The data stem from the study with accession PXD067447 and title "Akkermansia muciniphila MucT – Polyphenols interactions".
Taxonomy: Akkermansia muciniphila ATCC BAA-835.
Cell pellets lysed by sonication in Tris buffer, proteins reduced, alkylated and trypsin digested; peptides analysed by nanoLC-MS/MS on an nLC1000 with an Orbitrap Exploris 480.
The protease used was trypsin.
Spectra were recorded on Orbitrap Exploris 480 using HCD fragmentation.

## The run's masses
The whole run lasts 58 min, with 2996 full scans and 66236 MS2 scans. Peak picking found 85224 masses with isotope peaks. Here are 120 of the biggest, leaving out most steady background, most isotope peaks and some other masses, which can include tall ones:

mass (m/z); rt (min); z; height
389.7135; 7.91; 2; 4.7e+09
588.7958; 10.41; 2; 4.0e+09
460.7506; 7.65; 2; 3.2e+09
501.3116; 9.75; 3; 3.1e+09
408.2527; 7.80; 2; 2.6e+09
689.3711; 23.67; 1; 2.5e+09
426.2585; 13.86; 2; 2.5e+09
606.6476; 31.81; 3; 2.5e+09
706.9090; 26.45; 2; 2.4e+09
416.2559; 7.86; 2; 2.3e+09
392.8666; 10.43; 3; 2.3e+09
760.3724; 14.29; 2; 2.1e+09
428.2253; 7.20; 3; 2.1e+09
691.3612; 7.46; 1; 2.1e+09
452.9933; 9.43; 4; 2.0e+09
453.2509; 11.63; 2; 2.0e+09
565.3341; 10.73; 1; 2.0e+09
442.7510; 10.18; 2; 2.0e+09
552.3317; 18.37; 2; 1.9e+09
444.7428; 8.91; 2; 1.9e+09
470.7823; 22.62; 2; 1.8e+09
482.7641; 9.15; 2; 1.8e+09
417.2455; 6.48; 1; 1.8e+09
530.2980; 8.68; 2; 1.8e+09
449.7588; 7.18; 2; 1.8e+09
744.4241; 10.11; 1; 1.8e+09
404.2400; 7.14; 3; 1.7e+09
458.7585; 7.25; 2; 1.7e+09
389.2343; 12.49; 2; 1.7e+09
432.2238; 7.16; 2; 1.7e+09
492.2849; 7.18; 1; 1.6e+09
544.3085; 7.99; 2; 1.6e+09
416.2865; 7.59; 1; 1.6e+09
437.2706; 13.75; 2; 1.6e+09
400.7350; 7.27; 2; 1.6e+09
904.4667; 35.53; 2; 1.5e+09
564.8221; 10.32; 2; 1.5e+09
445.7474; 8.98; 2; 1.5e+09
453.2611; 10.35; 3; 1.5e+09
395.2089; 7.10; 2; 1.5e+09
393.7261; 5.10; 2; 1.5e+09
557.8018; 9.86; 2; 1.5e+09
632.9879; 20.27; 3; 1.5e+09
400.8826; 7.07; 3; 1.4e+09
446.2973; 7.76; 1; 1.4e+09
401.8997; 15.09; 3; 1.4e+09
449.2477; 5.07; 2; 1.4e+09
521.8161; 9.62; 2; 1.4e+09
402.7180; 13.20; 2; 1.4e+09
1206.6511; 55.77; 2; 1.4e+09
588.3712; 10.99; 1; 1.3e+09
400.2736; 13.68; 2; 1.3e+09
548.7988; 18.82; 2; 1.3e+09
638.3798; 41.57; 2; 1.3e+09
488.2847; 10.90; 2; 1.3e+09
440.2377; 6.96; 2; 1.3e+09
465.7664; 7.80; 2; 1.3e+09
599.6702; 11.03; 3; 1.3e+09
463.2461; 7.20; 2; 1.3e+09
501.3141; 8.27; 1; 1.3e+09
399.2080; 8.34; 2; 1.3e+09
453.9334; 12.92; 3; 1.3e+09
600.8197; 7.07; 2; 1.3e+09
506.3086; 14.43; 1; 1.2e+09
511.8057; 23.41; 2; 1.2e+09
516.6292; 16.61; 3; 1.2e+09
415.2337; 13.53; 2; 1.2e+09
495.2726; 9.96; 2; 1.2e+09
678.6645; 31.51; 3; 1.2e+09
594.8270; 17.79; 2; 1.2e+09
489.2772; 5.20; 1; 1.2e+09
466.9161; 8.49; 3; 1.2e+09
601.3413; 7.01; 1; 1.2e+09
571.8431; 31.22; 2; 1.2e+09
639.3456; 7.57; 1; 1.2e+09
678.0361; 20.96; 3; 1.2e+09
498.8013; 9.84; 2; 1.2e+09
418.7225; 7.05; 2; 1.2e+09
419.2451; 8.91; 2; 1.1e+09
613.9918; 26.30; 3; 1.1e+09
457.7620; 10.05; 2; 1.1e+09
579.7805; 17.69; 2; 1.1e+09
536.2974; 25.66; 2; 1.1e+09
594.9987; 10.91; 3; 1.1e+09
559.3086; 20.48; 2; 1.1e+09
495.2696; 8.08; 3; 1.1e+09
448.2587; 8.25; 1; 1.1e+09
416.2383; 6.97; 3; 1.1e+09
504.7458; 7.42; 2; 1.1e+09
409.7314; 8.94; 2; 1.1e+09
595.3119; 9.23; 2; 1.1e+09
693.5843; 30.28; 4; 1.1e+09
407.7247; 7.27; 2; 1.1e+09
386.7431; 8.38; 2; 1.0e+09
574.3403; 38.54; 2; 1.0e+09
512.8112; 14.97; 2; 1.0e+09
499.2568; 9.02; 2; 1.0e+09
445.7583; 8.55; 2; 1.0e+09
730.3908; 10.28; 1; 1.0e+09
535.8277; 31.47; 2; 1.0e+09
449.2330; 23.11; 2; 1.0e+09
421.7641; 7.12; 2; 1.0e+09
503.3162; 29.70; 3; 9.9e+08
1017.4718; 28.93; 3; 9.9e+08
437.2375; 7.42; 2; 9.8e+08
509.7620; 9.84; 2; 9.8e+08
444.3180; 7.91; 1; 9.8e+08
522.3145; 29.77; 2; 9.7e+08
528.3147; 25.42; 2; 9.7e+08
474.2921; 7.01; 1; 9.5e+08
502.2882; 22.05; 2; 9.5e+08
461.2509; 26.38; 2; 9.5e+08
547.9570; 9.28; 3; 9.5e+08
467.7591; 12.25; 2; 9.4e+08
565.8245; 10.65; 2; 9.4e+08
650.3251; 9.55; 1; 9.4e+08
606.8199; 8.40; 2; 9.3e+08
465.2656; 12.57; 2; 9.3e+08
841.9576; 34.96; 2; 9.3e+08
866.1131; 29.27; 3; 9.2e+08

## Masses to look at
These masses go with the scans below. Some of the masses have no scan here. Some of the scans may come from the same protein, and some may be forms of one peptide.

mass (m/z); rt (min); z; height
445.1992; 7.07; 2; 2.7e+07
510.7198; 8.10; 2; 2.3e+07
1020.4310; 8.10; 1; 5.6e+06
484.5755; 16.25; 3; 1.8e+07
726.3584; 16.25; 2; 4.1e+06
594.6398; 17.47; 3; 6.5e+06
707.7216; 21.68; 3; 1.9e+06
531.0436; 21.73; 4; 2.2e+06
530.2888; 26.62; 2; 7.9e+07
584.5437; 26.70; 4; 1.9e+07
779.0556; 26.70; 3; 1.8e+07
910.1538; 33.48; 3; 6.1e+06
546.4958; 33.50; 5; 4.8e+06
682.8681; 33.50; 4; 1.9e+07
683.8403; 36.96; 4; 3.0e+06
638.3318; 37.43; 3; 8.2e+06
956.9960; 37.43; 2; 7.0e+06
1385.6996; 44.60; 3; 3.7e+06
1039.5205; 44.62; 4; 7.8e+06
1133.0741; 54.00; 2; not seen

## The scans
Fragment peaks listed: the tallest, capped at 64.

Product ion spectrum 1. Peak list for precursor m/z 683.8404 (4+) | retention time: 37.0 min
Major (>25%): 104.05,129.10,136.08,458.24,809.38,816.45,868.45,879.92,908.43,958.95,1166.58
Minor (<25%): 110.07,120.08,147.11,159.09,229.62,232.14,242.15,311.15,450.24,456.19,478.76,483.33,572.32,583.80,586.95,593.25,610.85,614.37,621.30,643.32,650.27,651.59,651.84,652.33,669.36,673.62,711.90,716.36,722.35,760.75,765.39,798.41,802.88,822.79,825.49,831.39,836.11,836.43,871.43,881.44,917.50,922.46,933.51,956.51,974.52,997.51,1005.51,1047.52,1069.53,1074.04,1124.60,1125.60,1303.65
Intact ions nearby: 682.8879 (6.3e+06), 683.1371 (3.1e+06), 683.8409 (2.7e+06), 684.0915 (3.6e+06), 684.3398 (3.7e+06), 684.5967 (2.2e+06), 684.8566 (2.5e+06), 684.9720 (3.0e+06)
Interpretation: KLQIMAMTGPGWDHPFLSTYPEGR (99%)
Source protein: PUA domain containing protein (Amuc_1818, B2UN25)
Peaks accounted for: 232.14: y2, 458.24: y4, 229.62: y4++, 621.30: y5, 311.15: y5++, 722.35: y6, 809.38: y7, 922.46: y8, 1069.53: y9, 1166.58: y10, 583.80: y10++, 1303.65: y11, 652.33: y11++, 802.88: y13++, 831.39: y14++, 879.92: y15++, 586.95: y15+++, 908.43: y16++, 958.95: y17++, 483.33: b4, 614.37: b5, 816.45: b7, 917.50: b8, 974.52: b9, 643.32: y11-H2O++, 450.24: b8-H2O++, 956.51: b9-H2O, 478.76: b9-H2O++, 1047.52: b19-H2O++, 242.15: int(LQ), 456.19: int(PGWD), 593.25: int(PGWDH), 104.05: imm. M, 110.07: imm. H, 120.08: imm. F, 136.08: imm. Y, 159.09: imm. W

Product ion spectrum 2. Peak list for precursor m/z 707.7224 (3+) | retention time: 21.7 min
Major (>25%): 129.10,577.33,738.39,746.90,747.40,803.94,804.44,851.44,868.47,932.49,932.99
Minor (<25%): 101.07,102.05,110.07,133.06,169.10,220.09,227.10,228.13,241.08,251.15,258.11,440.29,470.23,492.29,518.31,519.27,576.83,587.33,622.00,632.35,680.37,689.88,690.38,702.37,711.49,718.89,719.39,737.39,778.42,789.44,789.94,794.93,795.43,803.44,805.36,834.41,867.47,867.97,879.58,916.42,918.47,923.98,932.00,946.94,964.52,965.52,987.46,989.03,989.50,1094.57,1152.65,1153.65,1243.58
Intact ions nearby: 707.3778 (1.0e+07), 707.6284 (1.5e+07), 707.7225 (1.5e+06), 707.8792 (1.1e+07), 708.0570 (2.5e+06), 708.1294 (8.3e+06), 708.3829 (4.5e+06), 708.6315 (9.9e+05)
Interpretation: MEGIRAEEAPASPAPVRLVK (60%)
Source protein: PUA domain containing protein (Amuc_1818, B2UN25), if the peptide is right
Peaks accounted for: 711.49: y6, 879.58: y8, 440.29: y8++, 916.42: b8, 987.46: b9, 129.10: y1-H2O, 102.05: imm. E

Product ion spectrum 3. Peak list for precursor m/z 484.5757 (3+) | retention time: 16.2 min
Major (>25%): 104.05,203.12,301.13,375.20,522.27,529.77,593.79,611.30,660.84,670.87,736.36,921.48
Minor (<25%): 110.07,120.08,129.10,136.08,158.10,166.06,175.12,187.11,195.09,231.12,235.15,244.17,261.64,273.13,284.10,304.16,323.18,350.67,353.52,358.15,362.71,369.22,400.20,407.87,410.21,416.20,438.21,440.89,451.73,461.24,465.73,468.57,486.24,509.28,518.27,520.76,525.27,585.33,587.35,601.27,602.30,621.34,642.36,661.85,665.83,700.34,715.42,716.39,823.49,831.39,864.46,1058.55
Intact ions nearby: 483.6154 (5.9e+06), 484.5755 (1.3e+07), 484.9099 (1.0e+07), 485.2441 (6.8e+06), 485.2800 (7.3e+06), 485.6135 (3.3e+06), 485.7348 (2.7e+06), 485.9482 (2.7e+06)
Interpretation: MVYHGKDVFAER (99%)
Source protein: PUA domain containing protein (Amuc_1818, B2UN25)
Peaks accounted for: 175.12: y1, 304.16: y2, 375.20: y3, 522.27: y4, 261.64: y4++, 621.34: y5, 736.36: y6, 864.46: y7, 921.48: y8, 461.24: y8++, 1058.55: y9, 529.77: y9++, 353.52: y9+++, 611.30: y10++, 407.87: y10+++, 660.84: y11++, 440.89: y11+++, 231.12: b2, 831.39: b7, 416.20: b7++, 465.73: b8++, 520.76: y9-H2O++, 602.30: y10-H2O++, 203.12: a2, 195.09: int(HG), 273.13: int(YH-CO), 301.13: int(YH), 323.18: int(HGK), 400.20: int(VYH), 104.05: imm. M, 110.07: imm. H, 120.08: imm. F, 136.08: imm. Y

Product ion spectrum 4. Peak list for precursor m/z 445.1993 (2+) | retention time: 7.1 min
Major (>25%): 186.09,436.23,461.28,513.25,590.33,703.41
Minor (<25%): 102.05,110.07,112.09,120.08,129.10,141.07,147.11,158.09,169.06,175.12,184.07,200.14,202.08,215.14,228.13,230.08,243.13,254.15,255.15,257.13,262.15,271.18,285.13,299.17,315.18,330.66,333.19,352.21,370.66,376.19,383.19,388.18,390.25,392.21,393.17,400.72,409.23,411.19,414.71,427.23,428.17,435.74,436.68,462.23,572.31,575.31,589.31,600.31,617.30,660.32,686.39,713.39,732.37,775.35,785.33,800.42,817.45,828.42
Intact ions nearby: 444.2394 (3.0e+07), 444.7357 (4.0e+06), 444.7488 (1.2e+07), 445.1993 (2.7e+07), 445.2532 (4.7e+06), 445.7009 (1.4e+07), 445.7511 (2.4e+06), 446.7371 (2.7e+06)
Interpretation: NDFHNSR (99%)
Source protein: PUA domain containing protein (Amuc_1818, B2UN25)
Peaks accounted for: 175.12: y1, 262.15: y2, 376.19: y3, 513.25: y4, 257.13: y4++, 660.32: y5, 330.66: y5++, 775.35: y6, 388.18: y6++, 230.08: b2, 158.09: y1-NH3, 202.08: a2, 110.07: imm. H, 112.09: imm. R-NH3, 120.08: imm. F
Probable second peptide in the scan: ANLEASRK/2 at m/z 444.75, with 147.11: y1, 186.09: b2, 299.17: b3, 390.25: y3, 461.28: y4, 590.33: y5, 703.41: y6, 817.45: y7

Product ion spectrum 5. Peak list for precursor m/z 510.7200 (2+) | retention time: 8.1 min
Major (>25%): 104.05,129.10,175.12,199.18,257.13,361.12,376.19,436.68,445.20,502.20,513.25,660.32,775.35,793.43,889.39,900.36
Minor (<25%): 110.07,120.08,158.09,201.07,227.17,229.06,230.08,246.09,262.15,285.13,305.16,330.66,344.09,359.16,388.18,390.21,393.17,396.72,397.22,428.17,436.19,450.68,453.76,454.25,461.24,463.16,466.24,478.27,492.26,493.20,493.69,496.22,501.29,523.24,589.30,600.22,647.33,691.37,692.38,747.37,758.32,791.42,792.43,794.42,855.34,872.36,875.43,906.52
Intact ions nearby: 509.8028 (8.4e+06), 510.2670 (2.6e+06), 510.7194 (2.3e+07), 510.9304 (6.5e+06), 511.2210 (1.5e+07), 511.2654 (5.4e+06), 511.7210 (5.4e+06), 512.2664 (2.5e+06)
Against scan 4, this peptide measures about 131.04 Da heavier. Recurring here: that scan's y2, y3, y4, y4++, y5, y5++, y6 and y6++. Shifted by that mass: scan 4's b2 to 361.12 (b3 here).
Interpretation: MNDFHNSR (99%)
Source protein: PUA domain containing protein (Amuc_1818, B2UN25)
Peaks accounted for: 175.12: y1, 262.15: y2, 376.19: y3, 513.25: y4, 257.13: y4++, 660.32: y5, 330.66: y5++, 775.35: y6, 388.18: y6++, 889.39: y7, 445.20: y7++, 246.09: b2, 361.12: b3, 158.09: y1-NH3, 359.16: y3-NH3, 496.22: y4-NH3, 758.32: y6-NH3, 872.36: y7-NH3, 436.19: y7-H2O++, 436.68: y7-NH3++, 229.06: b2-NH3, 344.09: b3-NH3, 502.20: precursor-NH3++, 230.08: int(ND), 285.13: int(FH), 104.05: imm. M, 110.07: imm. H, 120.08: imm. F
Probable second peptide in the scan: GKYGHIQGTGAAAGSR/3 at m/z 510.93, with 390.21: y4, 461.24: y5, 589.30: y7, 875.43: y10

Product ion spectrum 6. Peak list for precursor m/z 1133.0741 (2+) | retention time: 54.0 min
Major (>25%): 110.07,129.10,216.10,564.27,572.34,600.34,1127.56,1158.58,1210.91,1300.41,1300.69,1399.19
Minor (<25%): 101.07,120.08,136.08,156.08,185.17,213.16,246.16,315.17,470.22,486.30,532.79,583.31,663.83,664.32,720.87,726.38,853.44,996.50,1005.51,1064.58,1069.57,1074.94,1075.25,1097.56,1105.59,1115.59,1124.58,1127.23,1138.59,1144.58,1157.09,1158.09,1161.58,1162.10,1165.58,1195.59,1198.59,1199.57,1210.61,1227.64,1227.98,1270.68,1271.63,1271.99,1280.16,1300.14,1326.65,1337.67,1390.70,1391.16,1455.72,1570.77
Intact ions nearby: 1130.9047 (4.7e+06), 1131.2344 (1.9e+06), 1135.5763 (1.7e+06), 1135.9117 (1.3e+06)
Interpretation: none found

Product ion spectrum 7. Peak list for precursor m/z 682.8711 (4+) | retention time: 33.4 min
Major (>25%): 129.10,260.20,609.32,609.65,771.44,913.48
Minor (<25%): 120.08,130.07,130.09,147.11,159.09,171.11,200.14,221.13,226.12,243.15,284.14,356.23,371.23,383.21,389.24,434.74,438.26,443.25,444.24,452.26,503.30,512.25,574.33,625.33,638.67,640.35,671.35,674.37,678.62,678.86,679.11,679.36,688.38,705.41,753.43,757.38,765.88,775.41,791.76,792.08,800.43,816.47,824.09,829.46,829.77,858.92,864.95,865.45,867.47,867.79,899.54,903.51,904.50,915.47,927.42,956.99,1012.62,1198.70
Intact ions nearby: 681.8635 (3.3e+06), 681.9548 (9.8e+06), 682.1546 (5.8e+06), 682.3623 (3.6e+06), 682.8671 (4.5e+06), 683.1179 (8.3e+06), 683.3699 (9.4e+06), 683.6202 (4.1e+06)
Interpretation: KNLFANKSPEGSEQWLKPWVELK (99%)
Source protein: PUA domain containing protein (Amuc_1818, B2UN25)
Peaks accounted for: 147.11: y1, 260.20: y2, 389.24: y3, 771.44: y6, 899.54: y7, 1012.62: y8, 1198.70: y9, 800.43: y13++, 864.95: y14++, 913.48: y15++, 609.32: y15+++, 956.99: y16++, 791.76: y20+++, 243.15: b2, 356.23: b3, 503.30: b4, 574.33: b5, 688.38: b6, 816.47: b7, 903.51: b8, 452.26: b8++, 765.88: b14++, 858.92: b15++, 915.47: b16++, 129.10: y1-H2O, 130.09: y1-NH3, 371.23: y3-H2O, 753.43: y6-H2O, 226.12: b2-NH3, 671.35: b6-NH3, 443.25: b8-H2O++, 757.38: b14-NH3++, 678.62: precursor-NH3++++, 284.14: int(PW), 383.21: int(PWV), 512.25: int(PWVE), 625.33: int(PWVEL), 120.08: imm. F, 159.09: imm. W, 609.65: y15+++ M+1, 678.86: precursor-NH3++++ M+1, 679.11: precursor-NH3++++ M+2, 679.36: precursor-NH3++++ M+3, 865.45: y14++ M+1

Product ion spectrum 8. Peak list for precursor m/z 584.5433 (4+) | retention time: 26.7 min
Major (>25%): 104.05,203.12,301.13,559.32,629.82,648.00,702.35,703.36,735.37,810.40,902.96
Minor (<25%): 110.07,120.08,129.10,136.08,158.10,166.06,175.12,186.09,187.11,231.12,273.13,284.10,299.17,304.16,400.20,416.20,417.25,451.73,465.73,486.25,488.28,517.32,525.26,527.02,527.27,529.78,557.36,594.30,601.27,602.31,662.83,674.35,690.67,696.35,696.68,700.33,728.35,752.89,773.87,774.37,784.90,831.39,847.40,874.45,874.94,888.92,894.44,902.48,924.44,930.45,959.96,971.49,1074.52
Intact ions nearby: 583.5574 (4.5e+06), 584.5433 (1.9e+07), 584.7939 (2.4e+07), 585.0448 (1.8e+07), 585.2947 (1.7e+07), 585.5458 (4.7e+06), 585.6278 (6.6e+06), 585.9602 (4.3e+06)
Relative to scan 3, this peptide measures about 883.44 Da heavier. Recurring here: scan 3's b2, b7, b7++, b8++, y1 and y2. Moved by the same mass, divided by the ion's charge: that scan's y4++ to 703.36 (y12++ here), y8++ to 902.96 (y16++ here), y9++ to 971.49 (y17++ here), y9+++ to 648.00 (y17+++ here), y10+++ to 702.35 (y18+++ here).
Interpretation: MVYHGKDVFAERDLDAALER (99%)
Source protein: PUA domain containing protein (Amuc_1818, B2UN25)
Peaks accounted for: 175.12: y1, 304.16: y2, 417.25: y3, 488.28: y4, 559.32: y5, 674.35: y6, 451.73: y8++, 529.78: y9++, 594.30: y10++, 629.82: y11++, 703.36: y12++, 752.89: y13++, 810.40: y14++, 874.45: y15++, 902.96: y16++, 602.31: y16+++, 971.49: y17++, 648.00: y17+++, 486.25: y17++++, 702.35: y18+++, 527.02: y18++++, 735.37: y19+++, 231.12: b2, 831.39: b7, 416.20: b7++, 930.45: b8, 465.73: b8++, 888.92: b15++, 924.44: b16++, 959.96: b17++, 894.44: y16-NH3++, 203.12: a2, 273.13: int(YH-CO), 301.13: int(YH), 400.20: int(VYH), 104.05: imm. M, 110.07: imm. H, 120.08: imm. F, 136.08: imm. Y, 527.27: y18++++ M+1

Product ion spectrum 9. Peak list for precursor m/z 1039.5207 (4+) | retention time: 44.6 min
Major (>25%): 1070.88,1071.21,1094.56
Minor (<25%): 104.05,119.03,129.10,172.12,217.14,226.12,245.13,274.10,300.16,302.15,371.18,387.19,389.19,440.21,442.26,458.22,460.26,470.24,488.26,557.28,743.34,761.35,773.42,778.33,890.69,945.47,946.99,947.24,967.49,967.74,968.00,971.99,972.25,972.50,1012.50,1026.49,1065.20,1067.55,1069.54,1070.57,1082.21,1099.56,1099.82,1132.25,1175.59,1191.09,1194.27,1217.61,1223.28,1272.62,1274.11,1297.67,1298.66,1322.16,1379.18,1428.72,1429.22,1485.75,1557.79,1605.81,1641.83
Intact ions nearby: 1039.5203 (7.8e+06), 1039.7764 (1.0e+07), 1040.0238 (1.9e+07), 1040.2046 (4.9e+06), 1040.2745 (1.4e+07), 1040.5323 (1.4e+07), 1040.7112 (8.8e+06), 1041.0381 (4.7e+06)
Interpretation: MLGSVSGEIAPGSLVNVYDKNGELFGAGFWNESSRTPLR (90%)
Source protein: PUA domain containing protein (Amuc_1818, B2UN25)
Peaks accounted for: 1012.50: y18++, 1069.54: y19++, 1191.09: y21++, 1272.62: y22++, 1322.16: y23++, 1379.18: y24++, 1428.72: y25++, 1070.88: y29+++, 1094.56: y30+++, 1132.25: y31+++, 1194.27: y33+++, 1223.28: y34+++, 245.13: b2, 302.15: b3, 389.19: b4, 488.26: b5, 761.35: b8, 945.47: b10, 1099.56: b12, 1605.81: b31++, 371.18: b4-H2O, 470.24: b5-H2O, 557.28: b6-H2O, 743.34: b8-H2O, 217.14: a2, 460.26: a5, 226.12: int(APG), 274.10: int(SGE), 300.16: int(GEI), 387.19: int(SGEI), 104.05: imm. M, 1071.21: y29+++ M+1, 1429.22: y25++ M+1

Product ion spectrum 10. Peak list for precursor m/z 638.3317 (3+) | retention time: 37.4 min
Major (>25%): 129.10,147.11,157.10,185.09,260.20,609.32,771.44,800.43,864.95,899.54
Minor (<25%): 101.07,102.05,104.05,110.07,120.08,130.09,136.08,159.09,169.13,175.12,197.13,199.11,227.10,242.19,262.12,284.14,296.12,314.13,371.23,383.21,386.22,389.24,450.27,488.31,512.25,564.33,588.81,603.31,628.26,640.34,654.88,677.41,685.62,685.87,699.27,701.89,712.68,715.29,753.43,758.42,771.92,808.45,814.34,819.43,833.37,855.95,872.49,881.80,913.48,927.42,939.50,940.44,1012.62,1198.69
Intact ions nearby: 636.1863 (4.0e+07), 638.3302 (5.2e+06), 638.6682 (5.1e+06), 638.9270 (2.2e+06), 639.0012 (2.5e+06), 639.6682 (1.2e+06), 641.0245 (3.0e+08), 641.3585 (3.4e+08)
Relative to scan 7, this peptide measures about 815.48 Da lighter. Recurring here: scan 7's y6, y7, y8, y9, y13++, y14++, y15++ and y15+++.
Interpretation: SPEGSEQWLKPWVELK (99%)
Source protein: PUA domain containing protein (Amuc_1818, B2UN25)
Peaks accounted for: 147.11: y1, 260.20: y2, 389.24: y3, 488.31: y4, 771.44: y6, 386.22: y6++, 899.54: y7, 450.27: y7++, 1012.62: y8, 1198.69: y9, 771.92: y12++, 800.43: y13++, 864.95: y14++, 913.48: y15++, 609.32: y15+++, 185.09: b2, 314.13: b3, 715.29: b7, 129.10: y1-H2O, 130.09: y1-NH3, 242.19: y2-H2O, 371.23: y3-H2O, 753.43: y6-H2O, 654.88: y10-H2O++, 855.95: y14-H2O++, 296.12: b3-H2O, 157.10: a2, 199.11: int(PE-CO), 227.10: int(PE), 284.14: int(PW), 383.21: int(PWV), 512.25: int(PWVE), 628.26: int(PEGSEQ), 101.07: imm. Q, 102.05: imm. E, 159.09: imm. W

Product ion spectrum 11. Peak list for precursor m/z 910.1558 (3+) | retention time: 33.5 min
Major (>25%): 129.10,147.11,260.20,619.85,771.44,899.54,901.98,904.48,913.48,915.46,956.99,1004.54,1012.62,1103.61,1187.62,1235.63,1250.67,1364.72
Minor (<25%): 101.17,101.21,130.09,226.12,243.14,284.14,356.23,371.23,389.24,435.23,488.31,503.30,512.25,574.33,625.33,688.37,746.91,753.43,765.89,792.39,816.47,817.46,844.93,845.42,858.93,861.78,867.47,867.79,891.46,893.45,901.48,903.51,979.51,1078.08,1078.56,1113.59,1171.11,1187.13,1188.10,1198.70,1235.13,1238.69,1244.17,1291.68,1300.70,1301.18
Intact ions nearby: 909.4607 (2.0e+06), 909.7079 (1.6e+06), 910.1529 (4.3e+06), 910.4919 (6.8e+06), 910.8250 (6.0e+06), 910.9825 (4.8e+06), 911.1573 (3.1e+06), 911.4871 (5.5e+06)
The same neutral mass as scan 7, at another charge and at about the same time. Shared peaks include that scan's y2, y3, y6, y7, y8, y9, y15++ and y16++.
Interpretation: KNLFANKSPEGSEQWLKPWVELK (99%)
Source protein: PUA domain containing protein (Amuc_1818, B2UN25)
Peaks accounted for: 147.11: y1, 260.20: y2, 389.24: y3, 488.31: y4, 771.44: y6, 899.54: y7, 1012.62: y8, 1198.70: y9, 913.48: y15++, 956.99: y16++, 1078.08: y18++, 1113.59: y19++, 1187.13: y20++, 1300.70: y22++, 243.14: b2, 356.23: b3, 503.30: b4, 574.33: b5, 688.37: b6, 816.47: b7, 903.51: b8, 765.89: b14++, 858.93: b15++, 915.46: b16++, 979.51: b17++, 1235.13: b21++, 1291.68: b22++, 129.10: y1-H2O, 130.09: y1-NH3, 371.23: y3-H2O, 753.43: y6-H2O, 226.12: b2-NH3, 904.48: precursor-NH3+++, 284.14: int(PW), 625.33: int(PWVEL), 1187.62: y20++ M+1, 1235.63: b21++ M+1
Probable second peptide in the scan: EAQKNFVLVELDYPR/2 at m/z 910.98, with 435.23: y3, 792.39: y6, 891.46: y7, 1004.54: y8, 1103.61: y9, 1250.67: y10, 1364.72: y11

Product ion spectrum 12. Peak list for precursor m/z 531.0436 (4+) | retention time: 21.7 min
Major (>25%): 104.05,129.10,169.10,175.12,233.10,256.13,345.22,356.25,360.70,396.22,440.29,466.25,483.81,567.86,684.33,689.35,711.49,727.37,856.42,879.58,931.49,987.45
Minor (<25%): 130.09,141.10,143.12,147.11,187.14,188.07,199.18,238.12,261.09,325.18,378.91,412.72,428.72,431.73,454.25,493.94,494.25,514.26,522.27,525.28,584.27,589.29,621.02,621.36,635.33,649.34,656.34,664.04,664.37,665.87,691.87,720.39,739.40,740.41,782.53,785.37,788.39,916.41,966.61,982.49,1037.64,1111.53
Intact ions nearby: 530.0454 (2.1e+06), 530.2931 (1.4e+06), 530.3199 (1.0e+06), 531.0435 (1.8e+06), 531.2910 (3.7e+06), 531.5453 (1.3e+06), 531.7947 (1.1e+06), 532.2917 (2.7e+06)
Interpretation: MEGIRAEEAPASPAPVRLVK (99%)
Source protein: PUA domain containing protein (Amuc_1818, B2UN25)
Peaks accounted for: 147.11: y1, 711.49: y6, 356.25: y6++, 782.53: y7, 879.58: y8, 440.29: y8++, 966.61: y9, 483.81: y9++, 1037.64: y10, 567.86: y11++, 378.91: y11+++, 621.02: y18+++, 664.04: y19+++, 261.09: b2, 916.41: b8, 987.45: b9, 129.10: y1-H2O, 130.09: y1-NH3, 233.10: a2, 238.12: int(PAS-H2O), 256.13: int(PAS), 104.05: imm. M, 664.37: y19+++ M+1

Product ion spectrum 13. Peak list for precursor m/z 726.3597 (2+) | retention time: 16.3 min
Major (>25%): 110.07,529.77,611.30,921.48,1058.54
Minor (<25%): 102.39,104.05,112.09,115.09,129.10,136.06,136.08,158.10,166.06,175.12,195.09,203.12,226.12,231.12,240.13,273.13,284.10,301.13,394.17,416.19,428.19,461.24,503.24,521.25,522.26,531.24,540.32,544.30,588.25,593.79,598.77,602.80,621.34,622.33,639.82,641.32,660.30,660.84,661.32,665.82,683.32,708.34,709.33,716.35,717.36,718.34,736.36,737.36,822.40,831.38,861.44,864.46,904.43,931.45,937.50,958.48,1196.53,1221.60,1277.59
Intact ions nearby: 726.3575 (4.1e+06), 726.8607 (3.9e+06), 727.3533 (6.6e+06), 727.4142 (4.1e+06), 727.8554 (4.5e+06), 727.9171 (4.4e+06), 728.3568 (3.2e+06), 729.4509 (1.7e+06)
The same neutral mass as scan 3, in a different charge state and at about the same time. The peaks in common include that scan's y6, y7, y8, y8++, y9, y9++, y10++ and y11++.
Interpretation: MVYHGKDVFAER (99%)
Source protein: PUA domain containing protein (Amuc_1818, B2UN25)
Peaks accounted for: 175.12: y1, 522.26: y4, 621.34: y5, 736.36: y6, 864.46: y7, 921.48: y8, 461.24: y8++, 1058.54: y9, 529.77: y9++, 1221.60: y10, 611.30: y10++, 660.84: y11++, 231.12: b2, 531.24: b4, 588.25: b5, 716.35: b6, 831.38: b7, 1277.59: b11, 521.25: y9-NH3++, 602.80: y10-NH3++, 203.12: a2, 503.24: a4, 717.36: precursor-H2O++, 195.09: int(HG), 273.13: int(YH-CO), 301.13: int(YH), 104.05: imm. M, 110.07: imm. H, 112.09: imm. R-NH3, 136.08: imm. Y

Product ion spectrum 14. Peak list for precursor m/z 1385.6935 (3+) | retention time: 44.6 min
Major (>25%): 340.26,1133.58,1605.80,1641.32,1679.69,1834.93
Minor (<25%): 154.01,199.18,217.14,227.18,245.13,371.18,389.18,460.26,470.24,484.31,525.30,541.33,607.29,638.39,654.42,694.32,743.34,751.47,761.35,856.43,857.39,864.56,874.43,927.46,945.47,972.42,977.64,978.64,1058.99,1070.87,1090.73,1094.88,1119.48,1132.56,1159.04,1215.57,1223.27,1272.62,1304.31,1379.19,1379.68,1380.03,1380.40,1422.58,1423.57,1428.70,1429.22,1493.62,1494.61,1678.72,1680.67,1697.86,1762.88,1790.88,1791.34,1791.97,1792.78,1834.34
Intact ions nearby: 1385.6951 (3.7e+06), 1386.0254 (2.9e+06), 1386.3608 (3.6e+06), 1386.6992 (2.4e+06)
Same neutral mass as scan 9, in a different charge state and at about the same time. Shared peaks include that scan's b2, b4, b8, b10, b31++, y22++, y24++ and y25++.
Interpretation: MLGSVSGEIAPGSLVNVYDKNGELFGAGFWNESSRTPLR (90%)
Source protein: PUA domain containing protein (Amuc_1818, B2UN25)
Peaks accounted for: 1133.58: y20++, 1272.62: y22++, 1379.19: y24++, 1428.70: y25++, 1641.32: y30++, 1697.86: y31++, 1790.88: y33++, 1304.31: y37+++, 245.13: b2, 389.18: b4, 761.35: b8, 874.43: b9, 945.47: b10, 1605.80: b31++, 371.18: b4-H2O, 470.24: b5-H2O, 743.34: b8-H2O, 856.43: b9-H2O, 927.46: b10-H2O, 217.14: a2, 1379.68: precursor-H2O+++, 1380.03: precursor-NH3+++

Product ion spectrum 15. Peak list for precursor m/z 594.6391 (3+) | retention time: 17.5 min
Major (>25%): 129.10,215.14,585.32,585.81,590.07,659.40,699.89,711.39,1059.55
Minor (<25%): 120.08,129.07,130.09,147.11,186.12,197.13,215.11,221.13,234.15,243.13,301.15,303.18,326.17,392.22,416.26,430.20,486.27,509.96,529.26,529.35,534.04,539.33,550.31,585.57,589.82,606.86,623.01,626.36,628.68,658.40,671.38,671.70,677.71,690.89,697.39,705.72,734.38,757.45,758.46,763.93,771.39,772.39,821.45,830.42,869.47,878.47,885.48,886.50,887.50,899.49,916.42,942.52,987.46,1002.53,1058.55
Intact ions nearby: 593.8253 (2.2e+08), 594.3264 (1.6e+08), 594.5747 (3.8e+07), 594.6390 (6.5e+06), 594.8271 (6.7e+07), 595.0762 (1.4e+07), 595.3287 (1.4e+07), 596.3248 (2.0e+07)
Interpretation: MEGIRAEEAPASPAPVR at M+1 (65%)
Source protein: PUA domain containing protein (Amuc_1818, B2UN25), if the peptide is right
Peaks accounted for: 186.12: y3++, 539.33: y5, 626.36: y6, 697.39: y7, 916.42: b8, 987.46: b9

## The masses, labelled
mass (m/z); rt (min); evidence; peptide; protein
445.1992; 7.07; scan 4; NDFHNSR; PUA domain containing protein (B2UN25)
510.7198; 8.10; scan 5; MNDFHNSR; PUA domain containing protein (B2UN25)
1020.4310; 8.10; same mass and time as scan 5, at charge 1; MNDFHNSR; PUA domain containing protein (B2UN25)
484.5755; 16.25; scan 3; MVYHGKDVFAER; PUA domain containing protein (B2UN25)
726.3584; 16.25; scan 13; MVYHGKDVFAER; PUA domain containing protein (B2UN25)
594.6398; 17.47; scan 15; MEGIRAEEAPASPAPVR at M+1 (uncertain); PUA domain containing protein (B2UN25), if the peptide is right
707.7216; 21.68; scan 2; MEGIRAEEAPASPAPVRLVK (uncertain); PUA domain containing protein (B2UN25), if the peptide is right
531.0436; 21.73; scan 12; MEGIRAEEAPASPAPVRLVK; PUA domain containing protein (B2UN25)
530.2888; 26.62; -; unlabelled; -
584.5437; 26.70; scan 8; MVYHGKDVFAERDLDAALER; PUA domain containing protein (B2UN25)
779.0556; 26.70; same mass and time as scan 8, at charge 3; MVYHGKDVFAERDLDAALER; PUA domain containing protein (B2UN25)
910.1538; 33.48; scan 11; KNLFANKSPEGSEQWLKPWVELK; PUA domain containing protein (B2UN25)
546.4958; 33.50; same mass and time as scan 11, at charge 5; KNLFANKSPEGSEQWLKPWVELK; PUA domain containing protein (B2UN25)
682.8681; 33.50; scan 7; KNLFANKSPEGSEQWLKPWVELK; PUA domain containing protein (B2UN25)
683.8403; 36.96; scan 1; KLQIMAMTGPGWDHPFLSTYPEGR; PUA domain containing protein (B2UN25)
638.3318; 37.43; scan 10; SPEGSEQWLKPWVELK; PUA domain containing protein (B2UN25)
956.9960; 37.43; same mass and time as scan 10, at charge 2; SPEGSEQWLKPWVELK; PUA domain containing protein (B2UN25)
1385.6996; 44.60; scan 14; MLGSVSGEIAPGSLVNVYDKNGELFGAGFWNESSRTPLR; PUA domain containing protein (B2UN25)
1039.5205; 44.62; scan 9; MLGSVSGEIAPGSLVNVYDKNGELFGAGFWNESSRTPLR; PUA domain containing protein (B2UN25)
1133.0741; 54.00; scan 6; unlabelled; -

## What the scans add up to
- Scans 1, 3, 4, 5, 7, 8, 9, 10, 11, 12, 13 and 14: 9 peptides of PUA domain containing protein (Amuc_1818, B2UN25). These scans cover residues 1-8, 32-54, 66-124, 204-223 and 400-423 of its 433 residues. Scans 2 and 15 may belong here too.